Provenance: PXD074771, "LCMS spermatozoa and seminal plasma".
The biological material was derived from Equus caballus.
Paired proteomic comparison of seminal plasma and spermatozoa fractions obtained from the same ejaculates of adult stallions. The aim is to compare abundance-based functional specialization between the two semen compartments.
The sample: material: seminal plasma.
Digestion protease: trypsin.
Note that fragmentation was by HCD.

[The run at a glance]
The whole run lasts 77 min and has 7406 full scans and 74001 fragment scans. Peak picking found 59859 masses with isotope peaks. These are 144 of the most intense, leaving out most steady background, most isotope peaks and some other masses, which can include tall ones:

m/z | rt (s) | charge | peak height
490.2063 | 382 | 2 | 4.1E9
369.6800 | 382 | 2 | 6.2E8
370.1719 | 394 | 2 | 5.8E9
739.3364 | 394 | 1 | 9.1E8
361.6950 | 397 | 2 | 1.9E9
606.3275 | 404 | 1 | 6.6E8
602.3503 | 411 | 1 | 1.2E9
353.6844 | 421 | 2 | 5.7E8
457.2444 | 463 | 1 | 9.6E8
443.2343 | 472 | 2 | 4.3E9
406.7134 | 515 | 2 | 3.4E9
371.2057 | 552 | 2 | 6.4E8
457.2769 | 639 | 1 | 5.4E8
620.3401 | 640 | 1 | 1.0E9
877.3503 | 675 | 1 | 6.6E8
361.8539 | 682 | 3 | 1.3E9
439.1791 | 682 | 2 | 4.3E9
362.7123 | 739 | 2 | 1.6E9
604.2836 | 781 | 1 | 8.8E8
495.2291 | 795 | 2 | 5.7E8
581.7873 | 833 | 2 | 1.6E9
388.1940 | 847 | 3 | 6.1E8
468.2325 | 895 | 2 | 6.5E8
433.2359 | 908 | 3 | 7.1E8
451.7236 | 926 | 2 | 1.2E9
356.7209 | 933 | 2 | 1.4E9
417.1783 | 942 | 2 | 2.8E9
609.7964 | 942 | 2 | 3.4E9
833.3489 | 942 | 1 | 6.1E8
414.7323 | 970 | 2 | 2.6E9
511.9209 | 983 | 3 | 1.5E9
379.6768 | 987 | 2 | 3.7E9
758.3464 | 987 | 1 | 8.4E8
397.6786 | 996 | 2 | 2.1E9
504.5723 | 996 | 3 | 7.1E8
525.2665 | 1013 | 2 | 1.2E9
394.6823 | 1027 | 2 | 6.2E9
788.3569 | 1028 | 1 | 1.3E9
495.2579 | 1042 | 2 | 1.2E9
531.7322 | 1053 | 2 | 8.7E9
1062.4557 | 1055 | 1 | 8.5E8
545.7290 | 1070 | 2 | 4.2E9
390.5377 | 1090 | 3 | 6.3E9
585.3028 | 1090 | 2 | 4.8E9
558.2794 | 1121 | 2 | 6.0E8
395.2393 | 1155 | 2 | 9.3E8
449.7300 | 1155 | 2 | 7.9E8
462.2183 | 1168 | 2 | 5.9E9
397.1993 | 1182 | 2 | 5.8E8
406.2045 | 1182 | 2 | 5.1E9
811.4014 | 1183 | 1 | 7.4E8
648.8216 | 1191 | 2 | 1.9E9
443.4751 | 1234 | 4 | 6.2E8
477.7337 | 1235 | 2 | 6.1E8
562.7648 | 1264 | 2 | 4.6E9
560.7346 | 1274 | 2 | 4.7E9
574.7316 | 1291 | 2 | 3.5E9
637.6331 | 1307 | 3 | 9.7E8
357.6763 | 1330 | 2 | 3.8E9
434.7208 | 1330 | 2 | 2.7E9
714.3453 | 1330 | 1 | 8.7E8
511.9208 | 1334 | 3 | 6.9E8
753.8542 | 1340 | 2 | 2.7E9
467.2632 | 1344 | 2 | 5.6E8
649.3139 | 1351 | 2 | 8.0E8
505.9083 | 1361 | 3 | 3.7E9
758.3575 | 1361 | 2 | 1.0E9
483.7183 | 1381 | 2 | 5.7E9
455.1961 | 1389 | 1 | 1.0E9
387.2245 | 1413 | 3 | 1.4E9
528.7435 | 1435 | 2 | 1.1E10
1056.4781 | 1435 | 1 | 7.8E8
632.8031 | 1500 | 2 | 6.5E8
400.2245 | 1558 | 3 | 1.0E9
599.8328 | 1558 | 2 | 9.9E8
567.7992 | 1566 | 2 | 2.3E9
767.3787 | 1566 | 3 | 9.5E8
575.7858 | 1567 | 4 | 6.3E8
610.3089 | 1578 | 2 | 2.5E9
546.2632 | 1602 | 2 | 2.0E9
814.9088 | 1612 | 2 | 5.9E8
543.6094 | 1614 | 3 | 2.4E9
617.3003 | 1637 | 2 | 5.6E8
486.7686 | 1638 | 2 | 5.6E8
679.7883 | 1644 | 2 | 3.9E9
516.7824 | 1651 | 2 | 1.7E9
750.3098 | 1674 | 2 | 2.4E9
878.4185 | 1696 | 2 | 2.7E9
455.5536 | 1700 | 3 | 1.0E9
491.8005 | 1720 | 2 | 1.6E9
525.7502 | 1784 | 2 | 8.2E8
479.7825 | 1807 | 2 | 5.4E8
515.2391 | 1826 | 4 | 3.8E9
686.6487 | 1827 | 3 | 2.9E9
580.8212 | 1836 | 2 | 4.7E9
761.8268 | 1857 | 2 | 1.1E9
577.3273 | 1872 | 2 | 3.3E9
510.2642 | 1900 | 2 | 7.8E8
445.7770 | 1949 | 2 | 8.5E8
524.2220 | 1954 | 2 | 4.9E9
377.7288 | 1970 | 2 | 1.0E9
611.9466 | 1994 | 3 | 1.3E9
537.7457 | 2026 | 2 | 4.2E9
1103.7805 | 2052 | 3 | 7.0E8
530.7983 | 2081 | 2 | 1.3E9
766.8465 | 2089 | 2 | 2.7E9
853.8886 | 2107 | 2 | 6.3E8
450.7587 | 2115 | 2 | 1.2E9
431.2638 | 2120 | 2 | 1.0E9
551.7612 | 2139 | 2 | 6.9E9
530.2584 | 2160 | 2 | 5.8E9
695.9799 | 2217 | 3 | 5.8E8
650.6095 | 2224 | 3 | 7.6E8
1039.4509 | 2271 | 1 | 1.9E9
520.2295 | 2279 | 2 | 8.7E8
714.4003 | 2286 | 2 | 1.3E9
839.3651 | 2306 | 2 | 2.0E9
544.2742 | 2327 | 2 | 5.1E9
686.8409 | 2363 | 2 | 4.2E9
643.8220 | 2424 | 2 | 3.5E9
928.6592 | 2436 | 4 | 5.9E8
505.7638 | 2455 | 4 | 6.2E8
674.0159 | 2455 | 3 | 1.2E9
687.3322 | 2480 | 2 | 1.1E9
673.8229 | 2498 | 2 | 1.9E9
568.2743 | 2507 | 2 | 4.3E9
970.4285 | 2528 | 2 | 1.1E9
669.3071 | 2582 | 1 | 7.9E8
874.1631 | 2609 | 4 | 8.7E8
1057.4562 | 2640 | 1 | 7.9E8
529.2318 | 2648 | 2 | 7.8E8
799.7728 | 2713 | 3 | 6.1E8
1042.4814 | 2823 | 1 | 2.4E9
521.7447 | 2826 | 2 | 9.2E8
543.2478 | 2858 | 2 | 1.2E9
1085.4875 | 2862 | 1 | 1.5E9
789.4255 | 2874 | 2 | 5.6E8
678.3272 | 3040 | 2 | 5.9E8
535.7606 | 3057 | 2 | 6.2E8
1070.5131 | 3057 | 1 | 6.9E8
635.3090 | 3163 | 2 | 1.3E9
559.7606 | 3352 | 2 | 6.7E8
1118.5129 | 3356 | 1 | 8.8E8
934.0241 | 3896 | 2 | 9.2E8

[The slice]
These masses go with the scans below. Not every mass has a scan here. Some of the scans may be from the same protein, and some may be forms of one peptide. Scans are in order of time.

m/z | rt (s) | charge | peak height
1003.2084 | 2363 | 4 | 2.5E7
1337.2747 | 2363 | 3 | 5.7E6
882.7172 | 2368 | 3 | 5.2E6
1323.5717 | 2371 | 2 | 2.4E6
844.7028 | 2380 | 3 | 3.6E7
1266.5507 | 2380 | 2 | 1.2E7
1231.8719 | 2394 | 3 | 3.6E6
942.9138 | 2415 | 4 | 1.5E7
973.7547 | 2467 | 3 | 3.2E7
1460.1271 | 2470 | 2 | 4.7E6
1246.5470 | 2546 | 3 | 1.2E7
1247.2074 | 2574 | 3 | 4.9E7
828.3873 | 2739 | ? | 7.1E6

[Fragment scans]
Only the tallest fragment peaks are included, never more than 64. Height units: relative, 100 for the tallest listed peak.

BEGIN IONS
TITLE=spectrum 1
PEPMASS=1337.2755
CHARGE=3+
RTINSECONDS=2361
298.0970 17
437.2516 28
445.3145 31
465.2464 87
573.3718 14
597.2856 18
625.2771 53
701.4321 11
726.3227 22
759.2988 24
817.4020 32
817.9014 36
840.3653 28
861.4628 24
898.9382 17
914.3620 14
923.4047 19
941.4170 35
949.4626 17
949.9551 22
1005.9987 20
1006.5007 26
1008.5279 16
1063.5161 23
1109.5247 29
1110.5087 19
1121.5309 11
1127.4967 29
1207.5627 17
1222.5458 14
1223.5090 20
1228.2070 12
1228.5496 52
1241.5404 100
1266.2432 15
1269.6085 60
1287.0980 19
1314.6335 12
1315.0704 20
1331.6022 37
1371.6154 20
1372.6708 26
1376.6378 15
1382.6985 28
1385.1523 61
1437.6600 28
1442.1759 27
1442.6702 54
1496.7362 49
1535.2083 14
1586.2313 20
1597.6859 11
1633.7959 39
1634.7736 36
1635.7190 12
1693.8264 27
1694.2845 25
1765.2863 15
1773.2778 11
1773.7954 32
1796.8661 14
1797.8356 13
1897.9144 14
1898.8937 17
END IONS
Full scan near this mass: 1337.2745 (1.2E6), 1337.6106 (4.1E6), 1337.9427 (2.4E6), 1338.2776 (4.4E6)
Marked peaks: 445.3145 [y3 +K(cam)LK] | 573.3718 [y4 +Q] | 701.4321 [y5 +Q] | 861.4628 [y6 +C(cam)] | 1008.5279 [y7 +F] | 1269.6085 [y9 +C(cam)T] | 1382.6985 [y10 +I] | 1496.7362 [y11 +N] | 1633.7959 [y12 +H] | 817.4020 [y12^2] | 1796.8661 [y13 +Y] | 898.9382 [y13^2] | 1897.9144 [y14 +T] | 949.4626 [y14^2] | 1005.9987 [y15^2 +I] | 1063.5161 [y16^2 +D] | 1287.0980 [y20^2] | 1385.1523 [y22^2 +PV] | 1442.1759 [y23^2 +N] | 1535.2083 [y24^2 +W] | 1773.2778 [y28^2] | 465.2464 [b4] | 625.2771 [b5 +C(cam)] | 726.3227 [b6 +T] | 840.3653 [b7 +N] | 941.4170 [b8 +T] | 1127.4967 [b9 +W] | 1241.5404 [b10 +N] | 1437.6600 [b12 +PV] | 1597.6859 [b13 +C(cam)] | 1376.6378 [y22-NH3^2] | 923.4047 [b8-H2O] | 437.2516 [a4] | 597.2856 [a5] | 1331.6022 [prec-NH3^3] | 298.0970 [int(HC(cam))] | 817.9014 [y12^2 13C] | 1006.5007 [y15^2 13C] | 1442.6702 [y23^2 13C]
Match: DVLHC(cam)TNTWNPVC(cam)ATDDITYHNIC(cam)TFC(cam)QQK(cam)LK
Probability correct: 65%
Alternative assignments: DVLHC(cam)TNTWNPVC(cam)ATDDITYHNIC(cam)TFC(cam)QQKLK(cam) (prob. 5%); something unlisted (prob. 30%)
These differ only in where the modification sits.
Protein: Kazal-like domain-containing protein (LOC106781590, A0A3Q2I1A3), if the peptide is right

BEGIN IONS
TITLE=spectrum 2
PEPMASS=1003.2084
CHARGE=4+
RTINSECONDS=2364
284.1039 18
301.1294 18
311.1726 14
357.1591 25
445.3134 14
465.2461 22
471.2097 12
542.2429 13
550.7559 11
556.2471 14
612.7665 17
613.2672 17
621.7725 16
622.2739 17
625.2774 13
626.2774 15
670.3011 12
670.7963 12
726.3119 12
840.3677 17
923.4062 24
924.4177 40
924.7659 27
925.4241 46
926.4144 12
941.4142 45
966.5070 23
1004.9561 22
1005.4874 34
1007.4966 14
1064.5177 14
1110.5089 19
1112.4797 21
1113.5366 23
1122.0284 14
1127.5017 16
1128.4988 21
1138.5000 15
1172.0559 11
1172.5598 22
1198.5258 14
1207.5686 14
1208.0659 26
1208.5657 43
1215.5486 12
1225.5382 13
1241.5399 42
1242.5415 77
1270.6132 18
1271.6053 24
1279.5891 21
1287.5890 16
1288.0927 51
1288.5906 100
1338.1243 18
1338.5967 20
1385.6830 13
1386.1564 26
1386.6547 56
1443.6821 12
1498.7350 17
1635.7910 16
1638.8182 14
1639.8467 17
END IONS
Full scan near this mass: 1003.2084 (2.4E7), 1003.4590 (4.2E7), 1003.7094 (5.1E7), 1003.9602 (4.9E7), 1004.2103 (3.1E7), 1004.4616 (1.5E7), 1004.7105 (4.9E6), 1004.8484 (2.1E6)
Marked peaks: 445.3134 [y3 +K(cam)LK] | 465.2461 [b4] | 625.2774 [b5 +C(cam)] | 840.3677 [b7 +TN] | 941.4142 [b8 +T] | 471.2097 [b8^2] | 1127.5017 [b9 +W] | 1241.5399 [b10 +N] | 1338.5967 [b11 +P] | 923.4062 [b8-H2O] | 612.7665 [b10-NH3^2] | 311.1726 [int(NPV)] | 357.1591 [int(PVC(cam))] | 613.2672 [b10-NH3^2 13C] | 1128.4988 [b9 13C]
Match: DVLHC(cam)TNTWNPVC(cam)ATDDITYHNIC(cam)TFC(cam)QQK(cam)LK
Probability correct: 30%
Alternative assignments: something unlisted (prob. 70%)
Protein: Kazal-like domain-containing protein (LOC106781590, A0A3Q2I1A3), if the peptide is right

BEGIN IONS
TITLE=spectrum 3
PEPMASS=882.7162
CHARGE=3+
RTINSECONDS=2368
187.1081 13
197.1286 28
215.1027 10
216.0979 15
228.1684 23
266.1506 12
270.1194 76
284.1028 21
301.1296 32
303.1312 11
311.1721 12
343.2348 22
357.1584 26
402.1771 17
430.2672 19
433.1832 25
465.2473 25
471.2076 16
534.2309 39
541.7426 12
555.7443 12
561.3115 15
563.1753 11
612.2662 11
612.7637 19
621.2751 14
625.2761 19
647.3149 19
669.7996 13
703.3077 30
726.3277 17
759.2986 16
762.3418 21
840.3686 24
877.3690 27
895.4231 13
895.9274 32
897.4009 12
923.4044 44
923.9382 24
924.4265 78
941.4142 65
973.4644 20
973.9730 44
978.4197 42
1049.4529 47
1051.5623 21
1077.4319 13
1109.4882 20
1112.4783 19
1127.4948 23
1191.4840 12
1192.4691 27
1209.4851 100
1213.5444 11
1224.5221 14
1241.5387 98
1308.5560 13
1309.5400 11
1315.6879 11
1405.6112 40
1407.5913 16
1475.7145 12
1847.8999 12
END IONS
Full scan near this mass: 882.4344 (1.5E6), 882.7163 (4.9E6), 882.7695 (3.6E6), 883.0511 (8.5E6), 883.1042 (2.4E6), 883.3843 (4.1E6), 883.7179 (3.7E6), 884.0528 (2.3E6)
Marked peaks: 270.1194 [y2 +HN] | 433.1832 [y3 +Y] | 534.2309 [y4 +T] | 647.3149 [y5 +I] | 762.3418 [y6 +D] | 877.3690 [y7 +D] | 978.4197 [y8 +T] | 1049.4529 [y9 +A] | 1209.4851 [y10 +C(cam)] | 1308.5560 [y11 +V] | 1405.6112 [y12 +P] | 703.3077 [y12^2] | 215.1027 [b2 +DV] | 465.2473 [b4 +LH] | 625.2761 [b5 +C(cam)] | 726.3277 [b6 +T] | 840.3686 [b7 +N] | 941.4142 [b8 +T] | 471.2076 [b8^2] | 1127.4948 [b9 +W] | 1241.5387 [b10 +N] | 621.2751 [b10^2] | 669.7996 [b11^2 +P] | 1191.4840 [y10-H2O] | 1192.4691 [y10-NH3] | 923.4044 [b8-H2O] | 1109.4882 [b9-H2O] | 1224.5221 [b10-NH3] | 612.2662 [b10-H2O^2] | 612.7637 [b10-NH3^2] | 187.1081 [a2] | 1213.5444 [a10] | 197.1286 [int(PV)] | 216.0979 [int(TN)] | 301.1296 [int(WN)] | 311.1721 [int(NPV)] | 357.1584 [int(PVC(cam))] | 402.1771 [int(NTW)]
Match: DVLHC(cam)TNTWNPVC(cam)ATDDITYHN
Probability correct: 99%
Protein: Kazal-like domain-containing protein (LOC106781590, A0A3Q2I1A3)

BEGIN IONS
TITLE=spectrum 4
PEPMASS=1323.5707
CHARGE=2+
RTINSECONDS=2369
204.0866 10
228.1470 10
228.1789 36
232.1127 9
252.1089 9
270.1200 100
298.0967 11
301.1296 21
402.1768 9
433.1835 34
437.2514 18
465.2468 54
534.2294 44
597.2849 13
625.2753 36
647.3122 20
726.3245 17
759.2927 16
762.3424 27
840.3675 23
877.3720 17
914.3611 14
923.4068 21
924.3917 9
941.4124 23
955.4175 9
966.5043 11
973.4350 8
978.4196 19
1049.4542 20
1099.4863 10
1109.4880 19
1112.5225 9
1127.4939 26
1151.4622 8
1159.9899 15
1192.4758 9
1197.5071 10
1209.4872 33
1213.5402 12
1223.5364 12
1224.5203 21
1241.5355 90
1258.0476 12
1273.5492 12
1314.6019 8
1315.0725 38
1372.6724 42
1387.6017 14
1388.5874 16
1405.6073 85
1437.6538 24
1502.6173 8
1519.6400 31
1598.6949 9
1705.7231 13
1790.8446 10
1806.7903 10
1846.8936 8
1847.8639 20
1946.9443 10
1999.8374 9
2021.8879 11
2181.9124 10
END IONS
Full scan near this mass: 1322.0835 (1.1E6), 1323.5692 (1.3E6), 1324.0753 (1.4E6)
The same neutral mass as scan 3, at another charge and at about the same time. The peaks in common include that scan's y4, y5, y6, y7, y8, y9, y10 and y12.
Marked peaks: 270.1200 [y2 +HN] | 433.1835 [y3 +Y] | 534.2294 [y4 +T] | 647.3122 [y5 +I] | 762.3424 [y6 +D] | 877.3720 [y7 +D] | 978.4196 [y8 +T] | 1049.4542 [y9 +A] | 1209.4872 [y10 +C(cam)] | 1405.6073 [y12 +PV] | 1519.6400 [y13 +N] | 1705.7231 [y14 +W] | 1806.7903 [y15 +T] | 2021.8879 [y17 +TN] | 2181.9124 [y18 +C(cam)] | 1159.9899 [y19^2 +H] | 465.2468 [b4] | 625.2753 [b5 +C(cam)] | 726.3245 [b6 +T] | 840.3675 [b7 +N] | 941.4124 [b8 +T] | 1127.4939 [b9 +W] | 1241.5355 [b10 +N] | 1437.6538 [b12 +PV] | 1999.8374 [b17] | 252.1089 [y2-H2O] | 1192.4758 [y10-NH3] | 1387.6017 [y12-H2O] | 1388.5874 [y12-NH3] | 1502.6173 [y13-NH3] | 1151.4622 [y19-NH3^2] | 923.4068 [b8-H2O] | 924.3917 [b8-NH3] | 1109.4880 [b9-H2O] | 1223.5364 [b10-H2O] | 1224.5203 [b10-NH3] | 437.2514 [a4] | 597.2849 [a5] | 1213.5402 [a10] | 1315.0725 [prec-NH3^2] | 298.0967 [int(HC(cam))] | 301.1296 [int(WN)] | 402.1768 [int(NTW)]
Match: DVLHC(cam)TNTWNPVC(cam)ATDDITYHN
Probability correct: 99%
Protein: Kazal-like domain-containing protein (LOC106781590, A0A3Q2I1A3)

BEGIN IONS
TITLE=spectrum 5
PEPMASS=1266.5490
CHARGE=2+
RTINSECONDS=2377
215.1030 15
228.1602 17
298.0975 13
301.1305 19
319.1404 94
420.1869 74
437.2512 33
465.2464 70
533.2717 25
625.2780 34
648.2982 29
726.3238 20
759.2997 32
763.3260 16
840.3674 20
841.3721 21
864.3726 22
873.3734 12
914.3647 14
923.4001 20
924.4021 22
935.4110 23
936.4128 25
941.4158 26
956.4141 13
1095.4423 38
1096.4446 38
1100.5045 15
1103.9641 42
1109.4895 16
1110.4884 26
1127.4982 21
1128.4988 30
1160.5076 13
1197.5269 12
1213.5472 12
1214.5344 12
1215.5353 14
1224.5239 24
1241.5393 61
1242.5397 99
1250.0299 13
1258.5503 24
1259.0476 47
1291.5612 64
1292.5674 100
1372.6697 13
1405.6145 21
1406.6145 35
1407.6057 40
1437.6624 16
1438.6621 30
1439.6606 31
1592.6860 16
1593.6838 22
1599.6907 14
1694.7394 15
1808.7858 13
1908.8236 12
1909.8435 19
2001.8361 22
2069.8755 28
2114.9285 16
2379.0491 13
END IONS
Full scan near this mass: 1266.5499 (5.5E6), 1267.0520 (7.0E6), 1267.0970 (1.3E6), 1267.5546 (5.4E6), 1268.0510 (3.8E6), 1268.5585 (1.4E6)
Against scan 3, this peptide measures about 114.04 Da lighter. Shared peaks include scan 3's b2, b4, b5, b6, b7, b8, b9 and b10. Moved by the same mass: that scan's y3 to 319.1404 (y2 here), y4 to 420.1869 (y3 here), y5 to 533.2717 (y4 here), y6 to 648.2982 (y5 here), y7 to 763.3260 (y6 here).
Marked peaks: 319.1404 [y2 +YH] | 420.1869 [y3 +T] | 533.2717 [y4 +I] | 648.2982 [y5 +D] | 763.3260 [y6 +D] | 864.3726 [y7 +T] | 935.4110 [y8 +A] | 1095.4423 [y9 +C(cam)] | 1291.5612 [y11 +PV] | 1405.6145 [y12 +N] | 215.1030 [b2 +DV] | 465.2464 [b4 +LH] | 625.2780 [b5 +C(cam)] | 726.3238 [b6 +T] | 840.3674 [b7 +N] | 941.4158 [b8 +T] | 1127.4982 [b9 +W] | 1241.5393 [b10 +N] | 1437.6624 [b12 +PV] | 301.1305 [y2-H2O] | 923.4001 [b8-H2O] | 1109.4895 [b9-H2O] | 437.2512 [a4] | 1213.5472 [a10] | 298.0975 [int(HC(cam))] | 841.3721 [b7 13C] | 924.4021 [b8-H2O 13C] | 936.4128 [y8 13C] | 1096.4446 [y9 13C] | 1292.5674 [y11 13C] | 1406.6145 [y12 13C] | 1407.6057 [y12 13C2]
Match: DVLHC(cam)TNTWNPVC(cam)ATDDITYH
Probability correct: 99%
Protein: Kazal-like domain-containing protein (LOC106781590, A0A3Q2I1A3)

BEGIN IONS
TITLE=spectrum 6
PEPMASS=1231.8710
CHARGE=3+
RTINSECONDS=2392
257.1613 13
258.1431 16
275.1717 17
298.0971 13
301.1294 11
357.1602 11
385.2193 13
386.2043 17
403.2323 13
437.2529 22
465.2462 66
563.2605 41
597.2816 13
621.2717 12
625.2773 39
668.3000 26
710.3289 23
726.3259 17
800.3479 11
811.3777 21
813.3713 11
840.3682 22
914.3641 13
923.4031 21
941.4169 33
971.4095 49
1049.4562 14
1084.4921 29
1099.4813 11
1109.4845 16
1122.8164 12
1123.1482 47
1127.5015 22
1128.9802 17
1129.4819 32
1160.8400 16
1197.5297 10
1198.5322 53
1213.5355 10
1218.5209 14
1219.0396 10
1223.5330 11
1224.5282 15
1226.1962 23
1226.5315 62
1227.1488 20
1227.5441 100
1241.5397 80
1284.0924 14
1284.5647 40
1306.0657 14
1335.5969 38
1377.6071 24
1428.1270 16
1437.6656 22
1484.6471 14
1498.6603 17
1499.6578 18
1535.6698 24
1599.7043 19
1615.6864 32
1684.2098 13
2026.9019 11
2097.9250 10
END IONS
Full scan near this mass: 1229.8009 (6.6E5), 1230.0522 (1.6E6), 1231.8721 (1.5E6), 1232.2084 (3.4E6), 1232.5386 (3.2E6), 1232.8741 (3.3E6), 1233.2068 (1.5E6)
Marked peaks: 275.1717 [y2 +QK] | 403.2323 [y3 +Q] | 563.2605 [y4 +C(cam)] | 710.3289 [y5 +F] | 811.3777 [y6 +T] | 971.4095 [y7 +C(cam)] | 1084.4921 [y8 +I] | 1198.5322 [y9 +N] | 1335.5969 [y10 +H] | 668.3000 [y10^2] | 1498.6603 [y11 +Y] | 1599.7043 [y12 +T] | 1128.9802 [y18^2] | 1484.6471 [y24^2] | 1122.8164 [y27^3 +HC(cam)T] | 465.2462 [b4] | 625.2773 [b5 +C(cam)] | 726.3259 [b6 +T] | 840.3682 [b7 +N] | 941.4169 [b8 +T] | 1127.5015 [b9 +W] | 1241.5397 [b10 +N] | 621.2717 [b10^2] | 1437.6656 [b12 +PV] | 257.1613 [y2-H2O] | 258.1431 [y2-NH3] | 385.2193 [y3-H2O] | 386.2043 [y3-NH3] | 1218.5209 [y20-NH3^2] | 923.4031 [b8-H2O] | 1109.4845 [b9-H2O] | 1223.5330 [b10-H2O] | 437.2529 [a4] | 597.2816 [a5] | 1213.5355 [a10] | 1226.1962 [prec-NH3^3] | 298.0971 [int(HC(cam))] | 301.1294 [int(WN)] | 357.1602 [int(PVC(cam))] | 1129.4819 [y18^2 13C] | 1224.5282 [b10-H2O 13C] | 1226.5315 [prec-NH3^3 13C] | 1499.6578 [y11 13C]
Match: DVLHC(cam)TNTWNPVC(cam)ATD(-h2o)DITYHNIC(cam)TFC(cam)QQK
Probability correct: 30%
Alternative assignments: DVLHC(cam)TNTWNPVC(cam)ATDD(-h2o)ITYHNIC(cam)TFC(cam)QQK (prob. 30%); DVLHC(cam)TNTWNPVC(cam)AT(-h2o)DDITYHNIC(cam)TFC(cam)QQK (prob. 25%)
These differ only in where the modification sits.
Protein: Kazal-like domain-containing protein (LOC106781590, A0A3Q2I1A3)

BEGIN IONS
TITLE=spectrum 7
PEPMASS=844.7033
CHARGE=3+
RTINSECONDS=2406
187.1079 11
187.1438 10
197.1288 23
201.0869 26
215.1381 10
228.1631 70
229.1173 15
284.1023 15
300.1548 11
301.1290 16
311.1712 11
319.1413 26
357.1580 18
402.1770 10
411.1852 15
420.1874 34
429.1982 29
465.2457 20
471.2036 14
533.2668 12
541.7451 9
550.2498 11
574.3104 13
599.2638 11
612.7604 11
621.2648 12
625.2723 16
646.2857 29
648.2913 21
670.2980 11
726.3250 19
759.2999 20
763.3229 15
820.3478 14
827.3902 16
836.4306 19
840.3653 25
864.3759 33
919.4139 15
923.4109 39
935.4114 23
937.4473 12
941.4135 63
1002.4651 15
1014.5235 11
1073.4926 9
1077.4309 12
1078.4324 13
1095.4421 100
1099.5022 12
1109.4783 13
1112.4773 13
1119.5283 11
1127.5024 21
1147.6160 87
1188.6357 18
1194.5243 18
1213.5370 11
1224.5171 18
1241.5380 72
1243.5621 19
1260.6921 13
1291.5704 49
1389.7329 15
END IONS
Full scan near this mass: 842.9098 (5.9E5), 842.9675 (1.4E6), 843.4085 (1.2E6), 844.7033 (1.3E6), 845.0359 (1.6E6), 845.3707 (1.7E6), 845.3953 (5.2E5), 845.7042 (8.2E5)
Same neutral mass as scan 5, in a different charge state and at about the same time. Recurring here: scan 5's y3, y4, y5, y6, y7, y8, y9 and y11.
Marked peaks: 319.1413 [y2 +YH] | 420.1874 [y3 +T] | 533.2668 [y4 +I] | 648.2913 [y5 +D] | 763.3229 [y6 +D] | 864.3759 [y7 +T] | 935.4114 [y8 +A] | 1095.4421 [y9 +C(cam)] | 1194.5243 [y10 +V] | 1291.5704 [y11 +P] | 646.2857 [y11^2] | 465.2457 [b4] | 625.2723 [b5 +C(cam)] | 726.3250 [b6 +T] | 840.3653 [b7 +N] | 941.4135 [b8 +T] | 471.2036 [b8^2] | 1127.5024 [b9 +W] | 1241.5380 [b10 +N] | 621.2648 [b10^2] | 301.1290 [y2-H2O] | 402.1770 [y3-H2O] | 1077.4309 [y9-H2O] | 923.4109 [b8-H2O] | 1109.4783 [b9-H2O] | 1224.5171 [b10-NH3] | 612.7604 [b10-NH3^2] | 187.1079 [a2] | 1099.5022 [a9] | 1213.5370 [a10] | 187.1438 [int(IT-CO)] | 197.1288 [int(PV)] | 215.1381 [int(IT)] | 229.1173 [int(DI)] | 311.1712 [int(NPV)] | 357.1580 [int(PVC(cam))] | 1078.4324 [y9-H2O 13C]
Match: DVLHC(cam)TNTWNPVC(cam)ATDDITYH
Probability correct: 99%
Protein: Kazal-like domain-containing protein (LOC106781590, A0A3Q2I1A3)

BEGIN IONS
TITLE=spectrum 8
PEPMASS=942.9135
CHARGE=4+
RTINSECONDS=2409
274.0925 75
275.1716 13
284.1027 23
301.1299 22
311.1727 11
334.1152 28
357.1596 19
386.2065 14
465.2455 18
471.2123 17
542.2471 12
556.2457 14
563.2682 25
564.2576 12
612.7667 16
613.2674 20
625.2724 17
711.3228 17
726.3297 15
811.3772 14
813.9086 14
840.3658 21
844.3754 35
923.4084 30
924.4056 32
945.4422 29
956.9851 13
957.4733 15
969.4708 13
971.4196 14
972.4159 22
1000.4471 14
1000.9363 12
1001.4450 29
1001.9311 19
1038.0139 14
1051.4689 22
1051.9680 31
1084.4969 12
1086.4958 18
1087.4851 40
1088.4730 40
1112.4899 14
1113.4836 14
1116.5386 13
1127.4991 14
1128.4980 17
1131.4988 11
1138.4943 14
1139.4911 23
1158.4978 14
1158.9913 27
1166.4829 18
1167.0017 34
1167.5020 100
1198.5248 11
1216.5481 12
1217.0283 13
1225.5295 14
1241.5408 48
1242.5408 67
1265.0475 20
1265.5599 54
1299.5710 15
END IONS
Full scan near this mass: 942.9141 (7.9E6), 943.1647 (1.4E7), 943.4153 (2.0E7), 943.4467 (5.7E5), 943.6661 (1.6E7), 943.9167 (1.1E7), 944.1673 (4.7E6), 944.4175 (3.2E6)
Against scan 4, this peptide measures about 1122.50 Da heavier. Recurring here: that scan's b4, b5, b6, b7, b9 and b10.
Marked peaks: 275.1716 [y2 +QK] | 563.2682 [y4 +C(cam)Q] | 811.3772 [y6 +TF] | 971.4196 [y7 +C(cam)] | 1084.4969 [y8 +I] | 1198.5248 [y9 +N] | 1000.4471 [y15^2] | 1086.4958 [y17^2 +AT] | 1166.4829 [y18^2 +C(cam)] | 465.2455 [b4] | 625.2724 [b5 +C(cam)] | 726.3297 [b6 +T] | 840.3658 [b7 +N] | 471.2123 [b8^2 +T] | 1127.4991 [b9 +W] | 564.2576 [b9^2] | 1241.5408 [b10 +N] | 386.2065 [y3-NH3] | 923.4084 [b8-H2O] | 924.4056 [b8-NH3] | 612.7667 [b10-NH3^2] | 311.1727 [int(NPV)] | 357.1596 [int(PVC(cam))] | 613.2674 [b10-NH3^2 13C] | 1128.4980 [b9 13C] | 1242.5408 [b10 13C]
Match: DVLHC(cam)TNTWNPVC(cam)ATDDITYH(cam)NIC(cam)TFC(cam)QQK
Probability correct: 50%
Alternative assignments: DVLHC(cam)TNTWNPVC(cam)ATD(cam)DITYHNIC(cam)TFC(cam)QQK (prob. 10%); DVLHC(cam)TNTWNPVC(cam)ATDD(cam)ITYHNIC(cam)TFC(cam)QQK (prob. 10%); something unlisted (prob. 30%)
These differ only in where the modification sits.
Protein: Kazal-like domain-containing protein (LOC106781590, A0A3Q2I1A3), if the peptide is right

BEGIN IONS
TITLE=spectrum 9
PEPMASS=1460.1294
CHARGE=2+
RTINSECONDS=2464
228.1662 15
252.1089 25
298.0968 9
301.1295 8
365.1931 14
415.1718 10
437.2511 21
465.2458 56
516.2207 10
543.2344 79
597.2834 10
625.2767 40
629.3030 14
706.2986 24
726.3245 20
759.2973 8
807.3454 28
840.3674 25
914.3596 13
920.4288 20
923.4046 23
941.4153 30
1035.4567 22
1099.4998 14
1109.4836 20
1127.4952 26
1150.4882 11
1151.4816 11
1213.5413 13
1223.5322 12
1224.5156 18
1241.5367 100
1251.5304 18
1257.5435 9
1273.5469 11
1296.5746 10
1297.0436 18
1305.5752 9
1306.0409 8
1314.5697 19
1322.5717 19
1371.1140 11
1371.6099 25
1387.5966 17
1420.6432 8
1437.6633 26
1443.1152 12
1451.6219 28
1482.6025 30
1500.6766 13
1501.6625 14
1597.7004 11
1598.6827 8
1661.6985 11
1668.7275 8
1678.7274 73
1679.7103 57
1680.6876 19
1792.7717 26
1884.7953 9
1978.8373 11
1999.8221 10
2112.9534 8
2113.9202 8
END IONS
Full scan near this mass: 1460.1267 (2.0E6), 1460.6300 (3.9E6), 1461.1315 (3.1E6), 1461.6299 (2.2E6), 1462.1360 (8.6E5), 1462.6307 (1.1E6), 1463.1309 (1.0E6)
Compared with scan 4, the neutral mass is about 273.12 Da heavier. Shared peaks include that scan's b5, b6, b7, b8, b9, b10, b12 and b17. Moved by the same mass: that scan's y2 to 543.2344 (y4 here), y3 to 706.2986 (y5 here), y4 to 807.3454 (y6 here), y5 to 920.4288 (y7 here), y6 to 1035.4567 (y8 here).
Marked peaks: 543.2344 [y4] | 706.2986 [y5 +Y] | 807.3454 [y6 +T] | 920.4288 [y7 +I] | 1035.4567 [y8 +D] | 1150.4882 [y9 +D] | 1251.5304 [y10 +T] | 1322.5717 [y11 +A] | 1482.6025 [y12 +C(cam)] | 1678.7274 [y14 +PV] | 1792.7717 [y15 +N] | 1978.8373 [y16 +W] | 465.2458 [b4] | 625.2767 [b5 +C(cam)] | 726.3245 [b6 +T] | 840.3674 [b7 +N] | 941.4153 [b8 +T] | 1127.4952 [b9 +W] | 1241.5367 [b10 +N] | 1437.6633 [b12 +PV] | 1597.7004 [b13 +C(cam)] | 1668.7275 [b14 +A] | 1884.7953 [b16 +TD] | 1999.8221 [b17 +D] | 1257.5435 [b21^2] | 1314.5697 [b22^2 +N] | 1371.1140 [b23^2 +I] | 1661.6985 [y14-NH3] | 923.4046 [b8-H2O] | 1109.4836 [b9-H2O] | 1223.5322 [b10-H2O] | 1224.5156 [b10-NH3] | 1420.6432 [b12-NH3] | 1306.0409 [b22-NH3^2] | 437.2511 [a4] | 597.2834 [a5] | 1099.4998 [a9] | 1213.5413 [a10] | 1451.6219 [prec-NH3^2] | 252.1089 [int(HN)] | 298.0968 [int(HC(cam))] | 301.1295 [int(WN)] | 365.1931 [int(HNI)] | 415.1718 [int(YHN)] | 516.2207 [int(NTWN)] | 1151.4816 [y9 13C] | 1371.6099 [b23^2 13C]
Match: DVLHC(cam)TNTWNPVC(cam)ATDDITYHNIC(cam)
Probability correct: 99%
Protein: Kazal-like domain-containing protein (LOC106781590, A0A3Q2I1A3)

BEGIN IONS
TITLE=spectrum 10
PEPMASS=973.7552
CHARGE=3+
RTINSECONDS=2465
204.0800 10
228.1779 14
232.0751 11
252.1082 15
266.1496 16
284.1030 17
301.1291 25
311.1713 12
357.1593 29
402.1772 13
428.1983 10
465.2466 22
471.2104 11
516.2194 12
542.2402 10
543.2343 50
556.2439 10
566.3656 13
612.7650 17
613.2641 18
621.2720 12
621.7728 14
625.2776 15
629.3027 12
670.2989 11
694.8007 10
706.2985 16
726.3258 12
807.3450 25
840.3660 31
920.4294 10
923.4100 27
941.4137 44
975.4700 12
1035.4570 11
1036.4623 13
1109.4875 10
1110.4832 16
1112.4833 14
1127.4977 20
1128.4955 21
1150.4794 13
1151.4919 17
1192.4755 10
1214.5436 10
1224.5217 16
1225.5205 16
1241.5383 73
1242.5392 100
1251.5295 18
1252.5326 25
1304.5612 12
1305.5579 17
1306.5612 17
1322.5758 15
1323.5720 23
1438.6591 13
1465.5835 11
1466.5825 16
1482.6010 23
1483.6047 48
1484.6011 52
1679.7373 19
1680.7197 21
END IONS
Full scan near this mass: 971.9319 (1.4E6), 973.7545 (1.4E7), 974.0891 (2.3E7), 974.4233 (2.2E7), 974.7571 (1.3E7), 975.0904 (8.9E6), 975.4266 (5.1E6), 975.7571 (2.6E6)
Same neutral mass as scan 9, at another charge and at about the same time. Recurring here: that scan's y5, y6, y7, y8, y9, y10, y11 and y12.
Marked peaks: 543.2343 [y4] | 706.2985 [y5 +Y] | 807.3450 [y6 +T] | 920.4294 [y7 +I] | 1035.4570 [y8 +D] | 1150.4794 [y9 +D] | 1251.5295 [y10 +T] | 1322.5758 [y11 +A] | 1482.6010 [y12 +C(cam)] | 465.2466 [b4] | 625.2776 [b5 +C(cam)] | 726.3258 [b6 +T] | 840.3660 [b7 +N] | 941.4137 [b8 +T] | 471.2104 [b8^2] | 1127.4977 [b9 +W] | 1241.5383 [b10 +N] | 621.2720 [b10^2] | 1304.5612 [y11-H2O] | 1465.5835 [y12-NH3] | 923.4100 [b8-H2O] | 1109.4875 [b9-H2O] | 1224.5217 [b10-NH3] | 612.7650 [b10-NH3^2] | 204.0800 [int(C(cam)A-CO)] | 232.0751 [int(C(cam)A)] | 252.1082 [int(HN)] | 301.1291 [int(WN)] | 311.1713 [int(NPV)] | 357.1593 [int(PVC(cam))] | 402.1772 [int(NTW)] | 428.1983 [int(PVC(cam)A)] | 516.2194 [int(NTWN)] | 613.2641 [b10-NH3^2 13C] | 621.7728 [b10^2 13C] | 1036.4623 [y8 13C] | 1128.4955 [b9 13C] | 1151.4919 [y9 13C] | 1225.5205 [b10-NH3 13C] | 1242.5392 [b10 13C] | 1252.5326 [y10 13C] | 1305.5579 [y11-H2O 13C] | 1306.5612 [y11-H2O 13C2] | 1323.5720 [y11 13C] | 1466.5825 [y12-NH3 13C]
Match: DVLHC(cam)TNTWNPVC(cam)ATDDITYHNIC(cam)
Probability correct: 99%
Protein: Kazal-like domain-containing protein (LOC106781590, A0A3Q2I1A3)

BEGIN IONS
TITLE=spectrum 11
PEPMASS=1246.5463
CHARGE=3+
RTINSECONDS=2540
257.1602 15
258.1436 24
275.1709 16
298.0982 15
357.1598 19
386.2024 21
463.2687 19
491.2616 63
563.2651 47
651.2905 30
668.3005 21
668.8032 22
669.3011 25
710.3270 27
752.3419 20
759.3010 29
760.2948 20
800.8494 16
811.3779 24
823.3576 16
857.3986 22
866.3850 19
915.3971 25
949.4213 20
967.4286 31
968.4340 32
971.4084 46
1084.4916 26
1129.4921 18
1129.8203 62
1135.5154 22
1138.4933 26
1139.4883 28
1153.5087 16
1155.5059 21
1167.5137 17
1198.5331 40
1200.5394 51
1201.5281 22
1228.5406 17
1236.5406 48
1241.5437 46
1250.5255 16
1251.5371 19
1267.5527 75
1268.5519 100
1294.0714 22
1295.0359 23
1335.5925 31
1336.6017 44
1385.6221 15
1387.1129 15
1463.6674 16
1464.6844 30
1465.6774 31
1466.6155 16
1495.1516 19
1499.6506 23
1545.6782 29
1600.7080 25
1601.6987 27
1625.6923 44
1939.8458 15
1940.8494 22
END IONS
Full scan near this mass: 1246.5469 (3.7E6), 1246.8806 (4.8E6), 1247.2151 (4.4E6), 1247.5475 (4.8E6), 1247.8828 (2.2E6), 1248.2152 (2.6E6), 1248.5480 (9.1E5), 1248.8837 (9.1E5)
Marked peaks: 275.1709 [y2 +QK] | 563.2651 [y4 +C(cam)Q] | 710.3270 [y5 +F] | 811.3779 [y6 +T] | 971.4084 [y7 +C(cam)] | 1084.4916 [y8 +I] | 1198.5331 [y9 +N] | 1335.5925 [y10 +H] | 668.3005 [y10^2] | 491.2616 [b4] | 651.2905 [b5 +C(cam)] | 752.3419 [b6 +T] | 866.3850 [b7 +N] | 967.4286 [b8 +T] | 1153.5087 [b9 +W] | 1267.5527 [b10 +N] | 1463.6674 [b12 +PV] | 257.1602 [y2-H2O] | 258.1436 [y2-NH3] | 386.2024 [y3-NH3] | 949.4213 [b8-H2O] | 1250.5255 [b10-NH3] | 463.2687 [a4] | 357.1598 [int(PVC(cam))] | 668.8032 [y10^2 13C] | 669.3011 [y10^2 13C2] | 968.4340 [b8 13C] | 1251.5371 [b10-NH3 13C] | 1268.5519 [b10 13C] | 1336.6017 [y10 13C]
Match: (+26)-DVLHC(cam)TNTWNPVC(cam)ATDDITYHNIC(cam)TFC(cam)QQK
Probability correct: 55%
Alternative assignments: something unlisted (prob. 45%)
Protein: Kazal-like domain-containing protein (LOC106781590, A0A3Q2I1A3), if the peptide is right

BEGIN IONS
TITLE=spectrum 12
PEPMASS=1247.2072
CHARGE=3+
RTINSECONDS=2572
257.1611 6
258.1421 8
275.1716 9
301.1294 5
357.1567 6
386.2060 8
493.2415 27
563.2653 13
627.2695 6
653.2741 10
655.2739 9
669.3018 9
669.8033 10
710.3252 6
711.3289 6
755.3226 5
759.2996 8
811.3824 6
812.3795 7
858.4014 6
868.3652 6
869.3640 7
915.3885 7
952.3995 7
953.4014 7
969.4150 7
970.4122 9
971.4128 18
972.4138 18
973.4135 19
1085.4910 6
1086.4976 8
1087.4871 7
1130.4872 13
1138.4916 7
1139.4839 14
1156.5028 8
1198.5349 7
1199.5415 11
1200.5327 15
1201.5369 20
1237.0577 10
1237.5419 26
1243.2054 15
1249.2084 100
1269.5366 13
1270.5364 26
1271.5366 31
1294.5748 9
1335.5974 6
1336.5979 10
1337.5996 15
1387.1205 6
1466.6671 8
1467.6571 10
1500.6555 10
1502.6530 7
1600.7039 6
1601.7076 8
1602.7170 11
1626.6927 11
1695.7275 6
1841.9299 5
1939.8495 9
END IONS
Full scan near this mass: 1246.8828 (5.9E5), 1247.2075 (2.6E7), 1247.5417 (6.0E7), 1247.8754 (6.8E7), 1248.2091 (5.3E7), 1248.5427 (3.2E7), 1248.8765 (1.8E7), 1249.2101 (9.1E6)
Marked peaks: 275.1716 [y2 +QK] | 563.2653 [y4 +C(cam)Q] | 710.3252 [y5 +F] | 811.3824 [y6 +T] | 971.4128 [y7 +C(cam)] | 1198.5349 [y9 +NI] | 1335.5974 [y10 +H] | 1199.5415 [y29^3] | 493.2415 [b4] | 653.2741 [b5 +C(cam)] | 868.3652 [b7 +TN] | 969.4150 [b8 +T] | 1269.5366 [b10 +WN] | 1271.5366 [b21^2] | 257.1611 [y2-H2O] | 258.1421 [y2-NH3] | 386.2060 [y3-NH3] | 953.4014 [y7-H2O] | 972.4138 [y7 13C] | 973.4135 [y7 13C2] | 1336.5979 [y10 13C] | 1337.5996 [y10 13C2]
Match: (fo)-DVLHC(cam)TNTWNPVC(cam)ATDDITYHNIC(cam)TFC(cam)QQK
Probability correct: 35%
Alternative assignments: something unlisted (prob. 65%)
Protein: Kazal-like domain-containing protein (LOC106781590, A0A3Q2I1A3), if the peptide is right

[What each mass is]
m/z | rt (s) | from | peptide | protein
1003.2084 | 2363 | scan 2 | DVLHC(cam)TNTWNPVC(cam)ATDDITYHNIC(cam)TFC(cam)QQK(cam)LK (only a guess) | Kazal-like domain-containing protein (A0A3Q2I1A3), if the peptide is right
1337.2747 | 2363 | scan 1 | DVLHC(cam)TNTWNPVC(cam)ATDDITYHNIC(cam)TFC(cam)QQK(cam)LK (uncertain) | Kazal-like domain-containing protein (A0A3Q2I1A3), if the peptide is right
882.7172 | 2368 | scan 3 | DVLHC(cam)TNTWNPVC(cam)ATDDITYHN | Kazal-like domain-containing protein (A0A3Q2I1A3)
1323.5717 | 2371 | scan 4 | DVLHC(cam)TNTWNPVC(cam)ATDDITYHN | Kazal-like domain-containing protein (A0A3Q2I1A3)
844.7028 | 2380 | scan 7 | DVLHC(cam)TNTWNPVC(cam)ATDDITYH | Kazal-like domain-containing protein (A0A3Q2I1A3)
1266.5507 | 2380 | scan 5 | DVLHC(cam)TNTWNPVC(cam)ATDDITYH | Kazal-like domain-containing protein (A0A3Q2I1A3)
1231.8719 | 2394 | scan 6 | DVLHC(cam)TNTWNPVC(cam)ATD(-h2o)DITYHNIC(cam)TFC(cam)QQK (site uncertain) | Kazal-like domain-containing protein (A0A3Q2I1A3)
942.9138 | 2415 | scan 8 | DVLHC(cam)TNTWNPVC(cam)ATDDITYH(cam)NIC(cam)TFC(cam)QQK (uncertain) | Kazal-like domain-containing protein (A0A3Q2I1A3), if the peptide is right
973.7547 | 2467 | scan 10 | DVLHC(cam)TNTWNPVC(cam)ATDDITYHNIC(cam) | Kazal-like domain-containing protein (A0A3Q2I1A3)
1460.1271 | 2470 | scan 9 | DVLHC(cam)TNTWNPVC(cam)ATDDITYHNIC(cam) | Kazal-like domain-containing protein (A0A3Q2I1A3)
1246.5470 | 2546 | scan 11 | (+26)-DVLHC(cam)TNTWNPVC(cam)ATDDITYHNIC(cam)TFC(cam)QQK (uncertain) | Kazal-like domain-containing protein (A0A3Q2I1A3), if the peptide is right
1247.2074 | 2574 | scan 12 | (fo)-DVLHC(cam)TNTWNPVC(cam)ATDDITYHNIC(cam)TFC(cam)QQK (only a guess) | Kazal-like domain-containing protein (A0A3Q2I1A3), if the peptide is right
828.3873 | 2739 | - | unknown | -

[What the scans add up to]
- Scans 3, 4, 5, 6, 7, 9 and 10: 4 peptides of Kazal-like domain-containing protein (LOC106781590, A0A3Q2I1A3). These scans cover residues 124-153 of its 169 residues. Scans 1, 2, 8, 11 and 12 may belong here too.